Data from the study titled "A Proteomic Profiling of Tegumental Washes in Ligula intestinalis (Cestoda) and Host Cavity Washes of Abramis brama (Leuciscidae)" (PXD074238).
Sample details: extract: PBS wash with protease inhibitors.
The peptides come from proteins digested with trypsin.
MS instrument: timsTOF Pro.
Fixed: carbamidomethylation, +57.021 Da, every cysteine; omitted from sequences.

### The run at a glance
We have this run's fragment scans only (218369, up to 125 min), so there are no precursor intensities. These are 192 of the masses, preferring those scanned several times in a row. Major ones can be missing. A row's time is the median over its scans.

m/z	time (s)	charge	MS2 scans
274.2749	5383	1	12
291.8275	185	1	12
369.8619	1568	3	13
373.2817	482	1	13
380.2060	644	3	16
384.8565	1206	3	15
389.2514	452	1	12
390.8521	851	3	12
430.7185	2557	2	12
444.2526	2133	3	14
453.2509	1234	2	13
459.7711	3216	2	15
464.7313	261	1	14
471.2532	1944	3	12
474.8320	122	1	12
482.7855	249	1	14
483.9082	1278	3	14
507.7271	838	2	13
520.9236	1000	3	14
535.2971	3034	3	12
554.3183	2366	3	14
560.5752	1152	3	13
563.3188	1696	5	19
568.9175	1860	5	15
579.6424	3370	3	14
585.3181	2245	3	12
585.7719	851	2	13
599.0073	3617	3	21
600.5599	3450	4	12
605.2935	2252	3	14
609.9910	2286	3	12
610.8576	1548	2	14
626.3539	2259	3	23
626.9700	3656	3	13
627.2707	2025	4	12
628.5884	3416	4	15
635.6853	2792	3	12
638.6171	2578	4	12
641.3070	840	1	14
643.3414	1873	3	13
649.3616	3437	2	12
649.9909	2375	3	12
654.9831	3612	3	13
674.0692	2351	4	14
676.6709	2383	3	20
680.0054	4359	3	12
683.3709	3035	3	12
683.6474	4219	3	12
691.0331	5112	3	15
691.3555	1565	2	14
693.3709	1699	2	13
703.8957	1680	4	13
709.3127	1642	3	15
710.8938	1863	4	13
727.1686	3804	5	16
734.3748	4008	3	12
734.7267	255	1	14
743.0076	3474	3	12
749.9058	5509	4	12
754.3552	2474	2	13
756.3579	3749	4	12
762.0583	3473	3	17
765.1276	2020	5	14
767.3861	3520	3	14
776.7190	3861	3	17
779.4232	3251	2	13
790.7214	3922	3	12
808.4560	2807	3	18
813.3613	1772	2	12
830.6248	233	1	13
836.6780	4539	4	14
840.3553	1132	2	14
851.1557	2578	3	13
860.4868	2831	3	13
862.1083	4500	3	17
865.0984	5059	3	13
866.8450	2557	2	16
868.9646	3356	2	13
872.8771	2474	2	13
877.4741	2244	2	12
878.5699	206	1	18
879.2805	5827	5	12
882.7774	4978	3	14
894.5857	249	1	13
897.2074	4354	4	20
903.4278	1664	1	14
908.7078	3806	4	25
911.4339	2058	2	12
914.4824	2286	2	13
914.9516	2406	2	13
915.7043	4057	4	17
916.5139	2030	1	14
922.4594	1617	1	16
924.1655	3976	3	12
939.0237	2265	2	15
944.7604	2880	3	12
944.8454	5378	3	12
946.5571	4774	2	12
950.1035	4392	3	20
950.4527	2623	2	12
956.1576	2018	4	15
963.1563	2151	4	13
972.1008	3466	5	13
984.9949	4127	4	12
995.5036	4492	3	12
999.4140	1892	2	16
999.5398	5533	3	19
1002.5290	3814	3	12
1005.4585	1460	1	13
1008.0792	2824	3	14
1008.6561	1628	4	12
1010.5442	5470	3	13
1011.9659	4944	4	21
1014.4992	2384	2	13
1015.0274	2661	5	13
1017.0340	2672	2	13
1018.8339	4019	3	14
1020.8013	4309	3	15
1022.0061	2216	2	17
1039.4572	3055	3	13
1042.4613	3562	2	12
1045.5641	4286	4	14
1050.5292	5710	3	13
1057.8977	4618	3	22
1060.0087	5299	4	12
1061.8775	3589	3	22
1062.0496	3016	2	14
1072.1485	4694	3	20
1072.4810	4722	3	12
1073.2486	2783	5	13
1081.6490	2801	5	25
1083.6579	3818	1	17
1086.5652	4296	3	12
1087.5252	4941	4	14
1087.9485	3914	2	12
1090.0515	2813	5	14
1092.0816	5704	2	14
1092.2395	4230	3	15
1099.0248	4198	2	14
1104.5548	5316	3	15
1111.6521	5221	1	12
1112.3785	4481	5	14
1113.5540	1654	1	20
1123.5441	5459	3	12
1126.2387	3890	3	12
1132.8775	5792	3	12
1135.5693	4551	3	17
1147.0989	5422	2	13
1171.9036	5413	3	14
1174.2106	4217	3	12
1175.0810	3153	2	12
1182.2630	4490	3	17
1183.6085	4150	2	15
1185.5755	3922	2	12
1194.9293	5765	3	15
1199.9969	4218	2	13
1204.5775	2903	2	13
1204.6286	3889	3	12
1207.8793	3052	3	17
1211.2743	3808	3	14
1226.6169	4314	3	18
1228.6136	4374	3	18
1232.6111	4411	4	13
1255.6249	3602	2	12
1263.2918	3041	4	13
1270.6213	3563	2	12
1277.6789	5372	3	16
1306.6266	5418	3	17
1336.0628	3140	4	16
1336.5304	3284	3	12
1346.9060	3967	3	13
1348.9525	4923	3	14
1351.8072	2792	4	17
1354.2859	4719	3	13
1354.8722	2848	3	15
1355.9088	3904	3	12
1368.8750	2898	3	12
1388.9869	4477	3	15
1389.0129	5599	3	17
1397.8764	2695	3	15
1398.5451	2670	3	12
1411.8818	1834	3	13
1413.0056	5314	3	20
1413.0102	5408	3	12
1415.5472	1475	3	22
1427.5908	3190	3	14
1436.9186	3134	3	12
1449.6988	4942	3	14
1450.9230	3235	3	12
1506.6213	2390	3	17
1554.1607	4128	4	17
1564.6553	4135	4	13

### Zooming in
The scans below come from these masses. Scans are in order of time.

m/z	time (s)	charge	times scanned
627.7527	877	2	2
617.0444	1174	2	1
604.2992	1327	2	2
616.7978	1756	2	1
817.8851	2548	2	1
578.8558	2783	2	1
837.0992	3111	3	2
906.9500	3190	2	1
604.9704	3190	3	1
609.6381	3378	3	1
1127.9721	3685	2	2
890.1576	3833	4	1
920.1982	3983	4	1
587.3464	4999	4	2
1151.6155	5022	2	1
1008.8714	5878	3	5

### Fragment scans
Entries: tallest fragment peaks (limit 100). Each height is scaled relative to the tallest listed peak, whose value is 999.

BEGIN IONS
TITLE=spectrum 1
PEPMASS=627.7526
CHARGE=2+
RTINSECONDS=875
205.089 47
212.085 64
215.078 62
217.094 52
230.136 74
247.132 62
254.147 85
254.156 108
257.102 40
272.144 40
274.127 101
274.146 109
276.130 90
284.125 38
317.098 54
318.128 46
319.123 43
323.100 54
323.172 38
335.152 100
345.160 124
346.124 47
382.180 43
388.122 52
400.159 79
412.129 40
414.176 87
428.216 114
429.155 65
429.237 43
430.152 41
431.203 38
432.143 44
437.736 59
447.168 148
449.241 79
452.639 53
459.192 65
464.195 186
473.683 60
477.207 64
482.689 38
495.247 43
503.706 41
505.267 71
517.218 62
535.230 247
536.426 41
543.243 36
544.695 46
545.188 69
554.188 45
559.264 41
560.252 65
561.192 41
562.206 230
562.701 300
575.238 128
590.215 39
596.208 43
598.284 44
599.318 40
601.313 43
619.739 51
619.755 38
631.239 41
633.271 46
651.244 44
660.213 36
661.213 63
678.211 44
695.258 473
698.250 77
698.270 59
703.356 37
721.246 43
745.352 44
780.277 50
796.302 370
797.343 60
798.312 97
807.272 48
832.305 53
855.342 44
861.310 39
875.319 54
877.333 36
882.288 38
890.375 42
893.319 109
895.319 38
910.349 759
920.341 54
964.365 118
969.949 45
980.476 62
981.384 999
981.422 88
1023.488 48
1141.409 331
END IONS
Annotation:
y2+ 335.152
y3+ 464.195
y4+ 535.230
y5+ 695.258
y6+ 796.302
y7+ 910.349
y8+ 981.384
y9+ 1141.409
b2+ 274.127
b3+ 345.160
b5+ 560.252
y2-NH3+ 318.128
y3-NH3+ 447.168
y4-H2O+ 517.218
y7-NH3+ 893.319
y8-NH3+ 964.365
y8-NH3++ 482.689
y9-H2O++ 562.206
y9-NH3++ 562.701
Call: LCANTCAECR (very high, 99%)

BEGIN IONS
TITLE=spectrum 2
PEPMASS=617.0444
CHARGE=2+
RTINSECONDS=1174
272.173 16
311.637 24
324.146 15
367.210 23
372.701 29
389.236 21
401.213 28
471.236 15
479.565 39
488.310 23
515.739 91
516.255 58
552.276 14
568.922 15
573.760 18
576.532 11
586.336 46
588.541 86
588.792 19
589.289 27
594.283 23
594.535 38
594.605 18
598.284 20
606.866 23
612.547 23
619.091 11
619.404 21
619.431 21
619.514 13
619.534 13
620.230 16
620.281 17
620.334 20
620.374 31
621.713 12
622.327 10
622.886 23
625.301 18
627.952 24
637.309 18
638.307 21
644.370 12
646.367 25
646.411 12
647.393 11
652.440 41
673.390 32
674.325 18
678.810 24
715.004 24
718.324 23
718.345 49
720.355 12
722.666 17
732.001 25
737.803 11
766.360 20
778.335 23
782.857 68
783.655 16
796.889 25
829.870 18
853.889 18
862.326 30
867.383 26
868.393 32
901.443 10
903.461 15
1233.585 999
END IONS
Annotation: none made
Call: no peptide assigned

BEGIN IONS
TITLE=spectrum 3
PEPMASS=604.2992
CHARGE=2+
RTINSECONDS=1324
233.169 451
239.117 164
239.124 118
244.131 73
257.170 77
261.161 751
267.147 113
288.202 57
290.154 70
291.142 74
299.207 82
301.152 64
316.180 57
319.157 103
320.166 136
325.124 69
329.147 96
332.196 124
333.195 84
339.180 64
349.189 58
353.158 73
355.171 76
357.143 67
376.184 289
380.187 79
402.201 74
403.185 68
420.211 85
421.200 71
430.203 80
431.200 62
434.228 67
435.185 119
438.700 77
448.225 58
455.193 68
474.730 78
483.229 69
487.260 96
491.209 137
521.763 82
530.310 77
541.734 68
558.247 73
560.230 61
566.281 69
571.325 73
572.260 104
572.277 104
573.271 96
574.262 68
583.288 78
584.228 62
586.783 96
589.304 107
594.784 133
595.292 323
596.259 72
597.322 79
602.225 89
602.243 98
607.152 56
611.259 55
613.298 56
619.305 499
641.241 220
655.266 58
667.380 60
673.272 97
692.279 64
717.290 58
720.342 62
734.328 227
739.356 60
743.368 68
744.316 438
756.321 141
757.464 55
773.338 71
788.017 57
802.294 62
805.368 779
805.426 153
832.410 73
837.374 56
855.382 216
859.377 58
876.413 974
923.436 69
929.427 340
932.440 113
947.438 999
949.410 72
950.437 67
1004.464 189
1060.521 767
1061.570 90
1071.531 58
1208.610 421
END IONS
Annotation:
y3+ 319.157
y4+ 376.184
y5+ 491.209
y6+ 619.305
y7+ 734.328
y8+ 805.368
y8++ 403.185
y9+ 876.413
y9++ 438.700
y10+ 947.438
y11+ 1060.521
b2+ 261.161
b3+ 332.196
b6+ 589.304
b8+ 832.410
b10+ 1004.464
y3-H2O+ 301.152
y9-NH3+ 859.377
y10-H2O+ 929.427
y11-H2O++ 521.763
a2+ 233.169
precursor-H2O++ 595.292
internal-AAAD 329.147
Call: FLAAADKDGDGK (very high, 99%)

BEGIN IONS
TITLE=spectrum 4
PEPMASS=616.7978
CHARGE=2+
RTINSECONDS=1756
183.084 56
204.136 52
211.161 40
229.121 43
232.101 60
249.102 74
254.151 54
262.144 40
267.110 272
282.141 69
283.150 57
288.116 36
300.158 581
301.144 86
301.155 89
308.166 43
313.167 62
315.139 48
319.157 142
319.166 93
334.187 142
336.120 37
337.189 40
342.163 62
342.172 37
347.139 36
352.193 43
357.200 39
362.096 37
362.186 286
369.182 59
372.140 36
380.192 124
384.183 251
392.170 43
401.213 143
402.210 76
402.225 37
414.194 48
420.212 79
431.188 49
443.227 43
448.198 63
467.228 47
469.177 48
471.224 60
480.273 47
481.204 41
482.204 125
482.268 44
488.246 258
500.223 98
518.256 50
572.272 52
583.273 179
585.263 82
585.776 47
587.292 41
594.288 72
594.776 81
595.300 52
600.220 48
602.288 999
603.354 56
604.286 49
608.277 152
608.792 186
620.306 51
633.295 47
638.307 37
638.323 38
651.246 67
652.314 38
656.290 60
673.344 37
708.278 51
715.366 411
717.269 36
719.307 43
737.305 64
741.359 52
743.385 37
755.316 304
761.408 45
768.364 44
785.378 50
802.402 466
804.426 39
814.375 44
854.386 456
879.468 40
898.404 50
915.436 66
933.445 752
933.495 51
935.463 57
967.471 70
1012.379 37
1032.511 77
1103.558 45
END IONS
Annotation:
y3+ 401.213
y4+ 488.246
y5+ 602.288
y6+ 715.366
y7+ 802.402
y8+ 933.445
y8++ 467.228
y9+ 1032.511
y10+ 1103.558
b3+ 300.158
y3-NH3+ 384.183
y4-NH3+ 471.224
y5-NH3+ 585.263
y7-NH3+ 785.378
y8-H2O+ 915.436
b3-H2O+ 282.141
b5-H2O+ 500.223
b8-H2O+ 814.375
precursor-NH3++ 608.277
Call: EAVMSINSPER (very high, 99%)

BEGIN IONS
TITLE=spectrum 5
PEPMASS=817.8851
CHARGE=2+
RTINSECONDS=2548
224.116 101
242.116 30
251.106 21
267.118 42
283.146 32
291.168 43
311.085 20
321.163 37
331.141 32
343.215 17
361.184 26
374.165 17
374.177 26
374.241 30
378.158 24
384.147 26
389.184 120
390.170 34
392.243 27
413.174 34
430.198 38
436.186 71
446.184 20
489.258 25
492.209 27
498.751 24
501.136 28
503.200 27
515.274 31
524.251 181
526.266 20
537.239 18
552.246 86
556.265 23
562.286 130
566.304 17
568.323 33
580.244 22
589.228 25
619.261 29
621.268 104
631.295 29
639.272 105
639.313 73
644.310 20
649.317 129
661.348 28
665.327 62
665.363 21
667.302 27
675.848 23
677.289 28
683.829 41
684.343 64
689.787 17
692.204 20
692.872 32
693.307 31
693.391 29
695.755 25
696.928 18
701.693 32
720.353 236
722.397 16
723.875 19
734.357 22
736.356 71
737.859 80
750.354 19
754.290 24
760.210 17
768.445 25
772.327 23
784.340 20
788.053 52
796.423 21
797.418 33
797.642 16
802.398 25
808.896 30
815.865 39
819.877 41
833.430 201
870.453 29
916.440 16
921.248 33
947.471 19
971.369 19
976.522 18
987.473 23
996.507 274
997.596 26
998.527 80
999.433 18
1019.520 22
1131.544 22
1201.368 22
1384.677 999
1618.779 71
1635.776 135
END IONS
Annotation: none made
Call: unassigned

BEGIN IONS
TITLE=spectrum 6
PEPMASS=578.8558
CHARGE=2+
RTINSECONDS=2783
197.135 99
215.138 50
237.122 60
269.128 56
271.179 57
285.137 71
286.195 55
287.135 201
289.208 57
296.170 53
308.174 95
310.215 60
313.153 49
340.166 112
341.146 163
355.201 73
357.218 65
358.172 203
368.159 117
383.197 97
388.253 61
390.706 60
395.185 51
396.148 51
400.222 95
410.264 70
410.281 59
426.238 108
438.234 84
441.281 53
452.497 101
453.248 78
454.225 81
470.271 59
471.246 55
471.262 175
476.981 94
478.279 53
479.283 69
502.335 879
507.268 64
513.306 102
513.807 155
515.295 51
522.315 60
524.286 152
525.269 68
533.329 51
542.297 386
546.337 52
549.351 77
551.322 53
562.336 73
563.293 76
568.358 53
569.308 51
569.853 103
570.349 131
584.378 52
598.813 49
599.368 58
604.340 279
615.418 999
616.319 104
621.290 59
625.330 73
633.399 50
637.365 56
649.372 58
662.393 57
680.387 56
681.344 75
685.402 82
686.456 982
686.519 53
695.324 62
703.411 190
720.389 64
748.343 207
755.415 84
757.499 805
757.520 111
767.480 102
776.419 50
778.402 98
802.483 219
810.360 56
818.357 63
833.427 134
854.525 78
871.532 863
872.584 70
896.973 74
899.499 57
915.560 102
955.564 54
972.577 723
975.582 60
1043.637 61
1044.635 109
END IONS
Annotation:
y4+ 502.335
y5+ 615.418
y6+ 686.456
y7+ 757.499
y8+ 871.532
y9+ 972.577
y10+ 1043.637
y10++ 522.315
b4+ 400.222
b5+ 471.262
b6+ 542.297
y8-NH3+ 854.525
y9-NH3+ 955.564
y9-NH3++ 478.279
y10-H2O++ 513.306
y10-NH3++ 513.807
b4-NH3+ 383.197
b5-H2O+ 453.248
b5-NH3+ 454.225
b6-H2O+ 524.286
b6-NH3+ 525.269
b7-H2O+ 637.365
precursor-H2O++ 569.853
precursor-NH3++ 570.349
internal-IT 215.138
internal-ATN 287.135
internal-ATNA 358.172
Call: LATNAAITVLR(me) (moderate, 80%)

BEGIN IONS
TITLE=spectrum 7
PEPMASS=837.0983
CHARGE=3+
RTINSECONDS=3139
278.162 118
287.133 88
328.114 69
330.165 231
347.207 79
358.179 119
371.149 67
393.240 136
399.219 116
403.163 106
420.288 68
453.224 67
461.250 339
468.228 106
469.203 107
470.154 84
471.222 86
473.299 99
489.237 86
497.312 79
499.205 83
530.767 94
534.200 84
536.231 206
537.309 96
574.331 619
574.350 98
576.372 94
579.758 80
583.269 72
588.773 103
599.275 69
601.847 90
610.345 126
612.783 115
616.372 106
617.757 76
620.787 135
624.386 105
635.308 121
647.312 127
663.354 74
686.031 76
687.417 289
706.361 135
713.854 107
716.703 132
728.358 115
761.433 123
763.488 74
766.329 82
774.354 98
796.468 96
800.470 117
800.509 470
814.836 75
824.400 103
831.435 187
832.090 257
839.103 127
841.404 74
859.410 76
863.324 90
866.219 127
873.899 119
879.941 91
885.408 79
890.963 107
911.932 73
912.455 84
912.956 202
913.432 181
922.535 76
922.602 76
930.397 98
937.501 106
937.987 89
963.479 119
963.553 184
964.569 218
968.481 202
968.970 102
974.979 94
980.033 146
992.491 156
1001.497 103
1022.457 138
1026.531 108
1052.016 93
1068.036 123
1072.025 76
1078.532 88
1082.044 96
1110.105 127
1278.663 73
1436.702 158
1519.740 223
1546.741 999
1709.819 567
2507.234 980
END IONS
Annotation:
y3+ 347.207
y4+ 461.250
y5+ 574.331
y6+ 687.417
y7+ 800.509
y8+ 963.553
y10++ 610.345
b5+ 624.386
b6+ 761.433
b9+ 1078.532
b13+ 1546.741
b14+ 1709.819
b15++ 911.932
b16++ 968.481
b18++ 1082.044
y9-H2O++ 537.309
b9-H2O++ 530.767
precursor-NH3+++ 831.435
internal-NTA 287.133
internal-DDP 328.114
internal-PDQQ 469.203
Call: FIHLLHSDDPDQQYLILNTAR (very high, 99%)

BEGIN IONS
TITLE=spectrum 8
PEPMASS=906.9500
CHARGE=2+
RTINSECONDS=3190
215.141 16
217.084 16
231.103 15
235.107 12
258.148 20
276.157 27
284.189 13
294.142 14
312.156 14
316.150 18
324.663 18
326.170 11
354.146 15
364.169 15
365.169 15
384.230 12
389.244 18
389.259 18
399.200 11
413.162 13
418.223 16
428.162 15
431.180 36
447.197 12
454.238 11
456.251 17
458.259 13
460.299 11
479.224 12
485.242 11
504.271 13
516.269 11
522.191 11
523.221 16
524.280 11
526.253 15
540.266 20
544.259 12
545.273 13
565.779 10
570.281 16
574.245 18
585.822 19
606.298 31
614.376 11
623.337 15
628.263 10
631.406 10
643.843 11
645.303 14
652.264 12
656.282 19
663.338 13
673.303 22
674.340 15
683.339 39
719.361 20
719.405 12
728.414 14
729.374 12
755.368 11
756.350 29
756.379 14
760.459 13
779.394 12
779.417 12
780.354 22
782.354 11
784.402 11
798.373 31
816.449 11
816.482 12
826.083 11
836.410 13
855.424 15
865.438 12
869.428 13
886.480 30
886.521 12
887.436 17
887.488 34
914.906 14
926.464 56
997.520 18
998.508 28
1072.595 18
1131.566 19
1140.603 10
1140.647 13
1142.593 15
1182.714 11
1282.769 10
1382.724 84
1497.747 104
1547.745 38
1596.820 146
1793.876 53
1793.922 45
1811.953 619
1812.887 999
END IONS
Annotation:
y2+ 276.157
y3+ 389.244
y5+ 683.339
y6+ 798.373
y7+ 926.464
y9+ 1140.603
y11+ 1382.724
y12+ 1497.747
y13+ 1596.820
b2+ 217.084
b3+ 316.150
b4+ 431.180
b5+ 544.259
b6+ 673.303
b8+ 887.436
b10++ 565.779
y2-H2O+ 258.148
y6-H2O+ 780.354
b4-H2O+ 413.162
b5-H2O+ 526.253
b7-H2O+ 756.350
b8-H2O+ 869.428
b9-H2O+ 997.520
b9-NH3+ 998.508
a5+ 516.269
precursor+ 1812.887
internal-TIKD 458.259
internal-DMYL 523.221
Call: SEVDLETIKDMYLEK (very high, 99%)

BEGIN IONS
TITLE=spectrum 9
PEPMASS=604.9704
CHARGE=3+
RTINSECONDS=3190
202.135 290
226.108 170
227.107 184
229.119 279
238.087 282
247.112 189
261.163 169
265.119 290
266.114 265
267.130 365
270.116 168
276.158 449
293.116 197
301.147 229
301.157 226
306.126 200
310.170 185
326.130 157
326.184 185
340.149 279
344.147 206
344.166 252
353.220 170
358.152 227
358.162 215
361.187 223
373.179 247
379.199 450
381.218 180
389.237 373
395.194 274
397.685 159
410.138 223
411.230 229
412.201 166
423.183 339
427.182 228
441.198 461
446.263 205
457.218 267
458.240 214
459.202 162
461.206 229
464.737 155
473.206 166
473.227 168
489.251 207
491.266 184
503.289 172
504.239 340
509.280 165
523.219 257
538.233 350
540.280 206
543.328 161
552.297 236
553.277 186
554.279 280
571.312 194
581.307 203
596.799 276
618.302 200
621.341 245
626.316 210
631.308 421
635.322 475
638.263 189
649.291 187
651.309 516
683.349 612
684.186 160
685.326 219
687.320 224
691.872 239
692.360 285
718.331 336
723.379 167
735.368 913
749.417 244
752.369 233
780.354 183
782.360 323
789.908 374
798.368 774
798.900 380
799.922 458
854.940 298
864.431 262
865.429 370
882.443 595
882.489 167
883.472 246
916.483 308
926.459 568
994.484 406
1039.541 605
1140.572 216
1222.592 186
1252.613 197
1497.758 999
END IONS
The same neutral mass as scan 8, in a different charge state and at about the same time. The peaks in common include scan 8's y2+, y3+, y5+, y6+, y7+ and y12+.
Annotation:
y2+ 276.158
y3+ 389.237
y4+ 552.297
y5+ 683.349
y6+ 798.368
y7+ 926.459
y8+ 1039.541
y10++ 635.322
y11++ 691.872
y12+ 1497.758
y13++ 798.900
b11++ 631.308
y6-H2O+ 780.354
y10-NH3+ 1252.613
y10-H2O++ 626.316
y13-H2O++ 789.908
internal-DLE-H2O 340.149
internal-EVD 344.147
internal-DLE 358.162
internal-DMY 410.138
internal-DMYL 523.219
internal-KDMY 538.233
Call: SEVDLETIKDMYLEK (very high, 99%)

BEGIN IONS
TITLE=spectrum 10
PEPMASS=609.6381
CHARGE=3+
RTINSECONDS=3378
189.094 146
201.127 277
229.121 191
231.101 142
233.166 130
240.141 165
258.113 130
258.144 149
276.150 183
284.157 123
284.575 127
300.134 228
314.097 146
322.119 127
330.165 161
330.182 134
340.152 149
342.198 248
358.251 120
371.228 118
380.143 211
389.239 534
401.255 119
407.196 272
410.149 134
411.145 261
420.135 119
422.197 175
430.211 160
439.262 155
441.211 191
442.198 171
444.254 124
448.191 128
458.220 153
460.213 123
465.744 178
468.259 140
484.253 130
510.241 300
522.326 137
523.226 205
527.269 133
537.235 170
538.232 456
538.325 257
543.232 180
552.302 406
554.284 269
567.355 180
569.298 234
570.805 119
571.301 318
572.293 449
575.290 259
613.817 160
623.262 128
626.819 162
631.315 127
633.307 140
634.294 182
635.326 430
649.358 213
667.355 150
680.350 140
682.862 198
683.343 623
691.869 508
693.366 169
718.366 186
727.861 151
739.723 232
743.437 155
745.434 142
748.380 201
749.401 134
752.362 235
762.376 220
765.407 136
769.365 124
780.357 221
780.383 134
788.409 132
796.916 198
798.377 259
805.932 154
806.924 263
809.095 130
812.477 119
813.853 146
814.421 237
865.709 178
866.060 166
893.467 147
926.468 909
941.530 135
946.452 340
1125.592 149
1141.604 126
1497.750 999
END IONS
Against scan 9, the neutral mass is about 14.00 Da heavier. The peaks in common include scan 9's y3+, y4+, y5+, y6+, y7+, y10++, y11++ and y12+.
Annotation:
y2+ 276.150
y3+ 389.239
y4+ 552.302
y5+ 683.343
y6+ 798.377
y7+ 926.468
y9++ 570.805
y10++ 635.326
y11++ 691.869
y12+ 1497.750
b2+ 231.101
b3+ 330.165
y2-H2O+ 258.144
y3-H2O+ 371.228
y6-H2O+ 780.357
y10-NH3++ 626.819
y11-H2O++ 682.862
internal-DMYL 523.226
internal-MYLE 537.235
internal-KDMY 538.232
Call: SE(me)VDLETIKDMYLEK (moderate, 75%) or SEVD(me)LETIKDMYLEK (very low, 10%)

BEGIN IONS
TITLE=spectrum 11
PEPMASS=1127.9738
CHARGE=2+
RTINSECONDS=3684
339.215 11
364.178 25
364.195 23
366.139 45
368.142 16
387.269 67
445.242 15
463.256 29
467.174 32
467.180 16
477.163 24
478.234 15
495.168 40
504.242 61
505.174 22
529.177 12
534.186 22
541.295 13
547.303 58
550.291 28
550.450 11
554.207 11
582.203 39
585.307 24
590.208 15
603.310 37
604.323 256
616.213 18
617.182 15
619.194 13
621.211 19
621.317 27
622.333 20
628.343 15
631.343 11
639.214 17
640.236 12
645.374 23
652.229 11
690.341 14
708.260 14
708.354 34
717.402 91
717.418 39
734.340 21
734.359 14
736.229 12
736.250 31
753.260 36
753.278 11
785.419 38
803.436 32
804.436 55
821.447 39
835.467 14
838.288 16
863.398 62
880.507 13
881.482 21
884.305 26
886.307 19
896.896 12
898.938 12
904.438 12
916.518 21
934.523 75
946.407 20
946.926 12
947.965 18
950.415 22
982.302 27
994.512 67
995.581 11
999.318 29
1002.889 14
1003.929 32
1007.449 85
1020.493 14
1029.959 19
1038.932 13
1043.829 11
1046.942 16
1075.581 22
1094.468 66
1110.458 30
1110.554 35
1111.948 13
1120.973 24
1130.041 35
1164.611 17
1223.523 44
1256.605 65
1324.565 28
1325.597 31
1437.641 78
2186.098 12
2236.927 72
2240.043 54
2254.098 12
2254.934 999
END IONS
Annotation:
y3+ 387.269
y4+ 547.303
y5+ 604.323
y6+ 717.402
y8+ 994.512
y10+ 1256.605
b4+ 495.168
b5+ 582.203
b6+ 639.214
b7+ 753.260
b8+ 884.305
b9+ 999.318
b4-H2O+ 477.163
b6-H2O+ 621.211
b7-NH3+ 736.250
b9-NH3+ 982.302
a4+ 467.174
a5+ 554.207
precursor+ 2254.934
Call: YSDESGNMDFDNYIGCLVR (very high, 99%)

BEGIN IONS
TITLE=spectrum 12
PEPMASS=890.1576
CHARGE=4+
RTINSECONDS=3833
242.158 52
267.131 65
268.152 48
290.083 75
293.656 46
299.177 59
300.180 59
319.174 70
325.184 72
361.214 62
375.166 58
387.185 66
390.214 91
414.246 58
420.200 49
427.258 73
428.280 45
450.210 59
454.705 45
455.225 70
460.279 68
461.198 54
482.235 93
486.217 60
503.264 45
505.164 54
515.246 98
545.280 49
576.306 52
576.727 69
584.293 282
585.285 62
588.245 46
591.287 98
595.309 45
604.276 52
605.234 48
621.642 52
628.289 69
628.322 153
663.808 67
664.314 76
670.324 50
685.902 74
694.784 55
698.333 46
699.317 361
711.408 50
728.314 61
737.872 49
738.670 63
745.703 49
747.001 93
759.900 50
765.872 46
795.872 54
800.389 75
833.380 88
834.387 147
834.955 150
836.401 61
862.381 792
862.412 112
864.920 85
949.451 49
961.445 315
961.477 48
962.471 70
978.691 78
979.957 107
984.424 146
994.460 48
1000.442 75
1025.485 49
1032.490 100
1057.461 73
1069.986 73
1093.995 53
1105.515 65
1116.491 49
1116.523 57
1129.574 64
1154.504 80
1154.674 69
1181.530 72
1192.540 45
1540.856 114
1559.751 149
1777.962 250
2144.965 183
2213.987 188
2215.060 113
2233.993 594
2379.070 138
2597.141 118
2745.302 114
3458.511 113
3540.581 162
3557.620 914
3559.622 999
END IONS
Annotation: none made
Call: no confident match

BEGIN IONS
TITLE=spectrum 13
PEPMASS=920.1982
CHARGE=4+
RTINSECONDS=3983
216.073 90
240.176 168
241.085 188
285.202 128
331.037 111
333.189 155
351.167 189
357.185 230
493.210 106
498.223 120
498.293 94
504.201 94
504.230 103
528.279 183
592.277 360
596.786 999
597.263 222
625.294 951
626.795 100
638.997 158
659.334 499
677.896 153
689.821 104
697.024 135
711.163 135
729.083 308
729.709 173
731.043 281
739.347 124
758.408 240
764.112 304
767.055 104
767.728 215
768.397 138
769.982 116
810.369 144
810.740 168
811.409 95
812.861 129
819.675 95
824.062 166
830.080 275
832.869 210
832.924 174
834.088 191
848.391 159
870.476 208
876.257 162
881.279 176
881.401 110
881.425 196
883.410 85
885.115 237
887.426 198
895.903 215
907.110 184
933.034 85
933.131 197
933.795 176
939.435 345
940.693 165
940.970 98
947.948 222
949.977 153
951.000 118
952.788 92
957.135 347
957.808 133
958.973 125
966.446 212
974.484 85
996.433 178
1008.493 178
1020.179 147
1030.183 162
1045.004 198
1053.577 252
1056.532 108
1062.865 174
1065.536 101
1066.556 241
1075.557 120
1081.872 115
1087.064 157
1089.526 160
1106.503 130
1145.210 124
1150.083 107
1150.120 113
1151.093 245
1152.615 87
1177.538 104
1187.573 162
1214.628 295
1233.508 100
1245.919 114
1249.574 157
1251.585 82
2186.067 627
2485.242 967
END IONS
Annotation: none made
Call: no peptide assigned

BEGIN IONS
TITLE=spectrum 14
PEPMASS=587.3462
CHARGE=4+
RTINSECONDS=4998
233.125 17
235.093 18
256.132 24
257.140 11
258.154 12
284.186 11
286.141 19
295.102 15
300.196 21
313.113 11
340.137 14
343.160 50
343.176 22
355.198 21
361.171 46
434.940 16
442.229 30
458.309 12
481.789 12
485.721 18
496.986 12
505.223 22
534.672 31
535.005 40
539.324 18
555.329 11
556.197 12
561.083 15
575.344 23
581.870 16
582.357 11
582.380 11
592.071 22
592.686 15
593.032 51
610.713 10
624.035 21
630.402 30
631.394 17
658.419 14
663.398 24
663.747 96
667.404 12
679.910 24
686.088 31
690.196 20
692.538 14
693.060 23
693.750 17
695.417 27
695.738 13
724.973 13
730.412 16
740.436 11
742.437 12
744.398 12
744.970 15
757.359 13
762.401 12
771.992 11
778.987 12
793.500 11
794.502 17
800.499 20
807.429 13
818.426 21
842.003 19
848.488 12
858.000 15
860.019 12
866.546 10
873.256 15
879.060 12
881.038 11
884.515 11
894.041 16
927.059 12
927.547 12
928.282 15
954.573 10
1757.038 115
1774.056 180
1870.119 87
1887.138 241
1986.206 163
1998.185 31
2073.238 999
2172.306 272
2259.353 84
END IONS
Annotation: none made
Call: unknown

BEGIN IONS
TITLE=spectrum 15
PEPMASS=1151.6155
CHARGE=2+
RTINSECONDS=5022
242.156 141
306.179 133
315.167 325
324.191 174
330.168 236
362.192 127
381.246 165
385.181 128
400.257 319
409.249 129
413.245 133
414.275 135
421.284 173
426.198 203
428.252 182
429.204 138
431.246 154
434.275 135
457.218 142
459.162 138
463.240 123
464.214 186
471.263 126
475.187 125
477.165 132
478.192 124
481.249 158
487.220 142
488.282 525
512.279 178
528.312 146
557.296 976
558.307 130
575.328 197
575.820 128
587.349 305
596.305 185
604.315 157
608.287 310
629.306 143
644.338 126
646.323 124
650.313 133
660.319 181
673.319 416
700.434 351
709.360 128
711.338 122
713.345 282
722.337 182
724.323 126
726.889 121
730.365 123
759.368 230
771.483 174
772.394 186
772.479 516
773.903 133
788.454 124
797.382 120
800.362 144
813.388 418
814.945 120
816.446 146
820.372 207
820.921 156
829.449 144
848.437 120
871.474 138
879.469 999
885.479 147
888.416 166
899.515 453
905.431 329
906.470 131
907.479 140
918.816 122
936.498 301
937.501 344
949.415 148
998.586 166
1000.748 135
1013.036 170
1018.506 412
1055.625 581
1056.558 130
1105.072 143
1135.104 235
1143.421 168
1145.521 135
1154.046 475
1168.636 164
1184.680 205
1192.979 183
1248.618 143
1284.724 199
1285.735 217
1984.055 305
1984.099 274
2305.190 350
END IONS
Annotation:
y4+ 488.282
y5+ 587.349
y6+ 700.434
y7+ 771.483
y8+ 899.515
y9+ 998.586
y10+ 1055.625
y13+ 1284.724
b3+ 315.167
b4+ 428.252
b5+ 557.296
b8+ 905.431
b9+ 1018.506
y4-NH3+ 471.263
b8-NH3+ 888.416
a4+ 400.257
internal-LES 330.168
internal-ESNF 478.192
y13+ 13C 1285.735
Call: SLNLESNFITGAGVQALVEALR (very high, 99%)

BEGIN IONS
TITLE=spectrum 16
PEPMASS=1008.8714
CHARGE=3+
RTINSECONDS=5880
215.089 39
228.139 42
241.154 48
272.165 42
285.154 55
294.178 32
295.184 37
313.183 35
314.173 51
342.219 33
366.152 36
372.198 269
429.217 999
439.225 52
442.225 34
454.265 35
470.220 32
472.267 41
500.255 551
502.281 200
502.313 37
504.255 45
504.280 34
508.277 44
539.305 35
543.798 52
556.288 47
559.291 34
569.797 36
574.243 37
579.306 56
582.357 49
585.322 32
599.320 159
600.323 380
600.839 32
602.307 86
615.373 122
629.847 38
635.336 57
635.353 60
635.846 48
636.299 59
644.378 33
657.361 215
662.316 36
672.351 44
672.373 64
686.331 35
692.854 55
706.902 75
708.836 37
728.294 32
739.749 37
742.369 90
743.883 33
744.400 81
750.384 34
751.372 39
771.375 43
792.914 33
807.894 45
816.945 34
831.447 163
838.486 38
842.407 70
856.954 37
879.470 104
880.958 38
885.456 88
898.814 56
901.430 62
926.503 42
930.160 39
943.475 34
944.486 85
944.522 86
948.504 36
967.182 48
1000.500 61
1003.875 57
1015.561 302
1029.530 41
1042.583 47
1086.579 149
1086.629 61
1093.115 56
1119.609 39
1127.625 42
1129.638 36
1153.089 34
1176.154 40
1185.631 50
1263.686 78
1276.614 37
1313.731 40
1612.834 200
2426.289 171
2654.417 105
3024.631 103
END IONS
Annotation:
y2+ 294.178
y4+ 502.281
y5+ 615.373
y6+ 744.400
y7+ 831.447
y8+ 944.522
y9+ 1015.561
y9++ 508.277
y10+ 1086.579
y10++ 543.798
y13+ 1313.731
y13++ 657.361
y14++ 706.902
y20++ 1042.583
b13++ 635.353
b14++ 692.854
b15++ 750.384
b16+ 1612.834
y8-H2O+ 926.503
b12-H2O++ 569.797
precursor+ 3024.631
internal-GAVG 285.154
internal-EAI 314.173
Call: T(-h2o)IM(ox)GAVGEAISKIDDLVGGLAALSELHAFK (very low, 20%) or TIM(ox)GAVGE(-h2o)AISKIDDLVGGLAALSELHAFK (very low, 10%)

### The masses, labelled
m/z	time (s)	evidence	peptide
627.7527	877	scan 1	LCANTCAECR
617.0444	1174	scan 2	unknown
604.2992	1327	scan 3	FLAAADKDGDGK
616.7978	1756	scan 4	EAVMSINSPER
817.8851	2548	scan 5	unknown
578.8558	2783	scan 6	LATNAAITVLR(me) (uncertain)
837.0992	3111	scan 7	FIHLLHSDDPDQQYLILNTAR
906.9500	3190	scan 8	SEVDLETIKDMYLEK
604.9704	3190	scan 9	SEVDLETIKDMYLEK
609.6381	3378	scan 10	SE(me)VDLETIKDMYLEK (site uncertain)
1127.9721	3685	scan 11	YSDESGNMDFDNYIGCLVR
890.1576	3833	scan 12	unknown
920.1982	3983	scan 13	unknown
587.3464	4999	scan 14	unknown
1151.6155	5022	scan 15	SLNLESNFITGAGVQALVEALR
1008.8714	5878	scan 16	T(-h2o)IM(ox)GAVGEAISKIDDLVGGLAALSELHAFK (only a guess)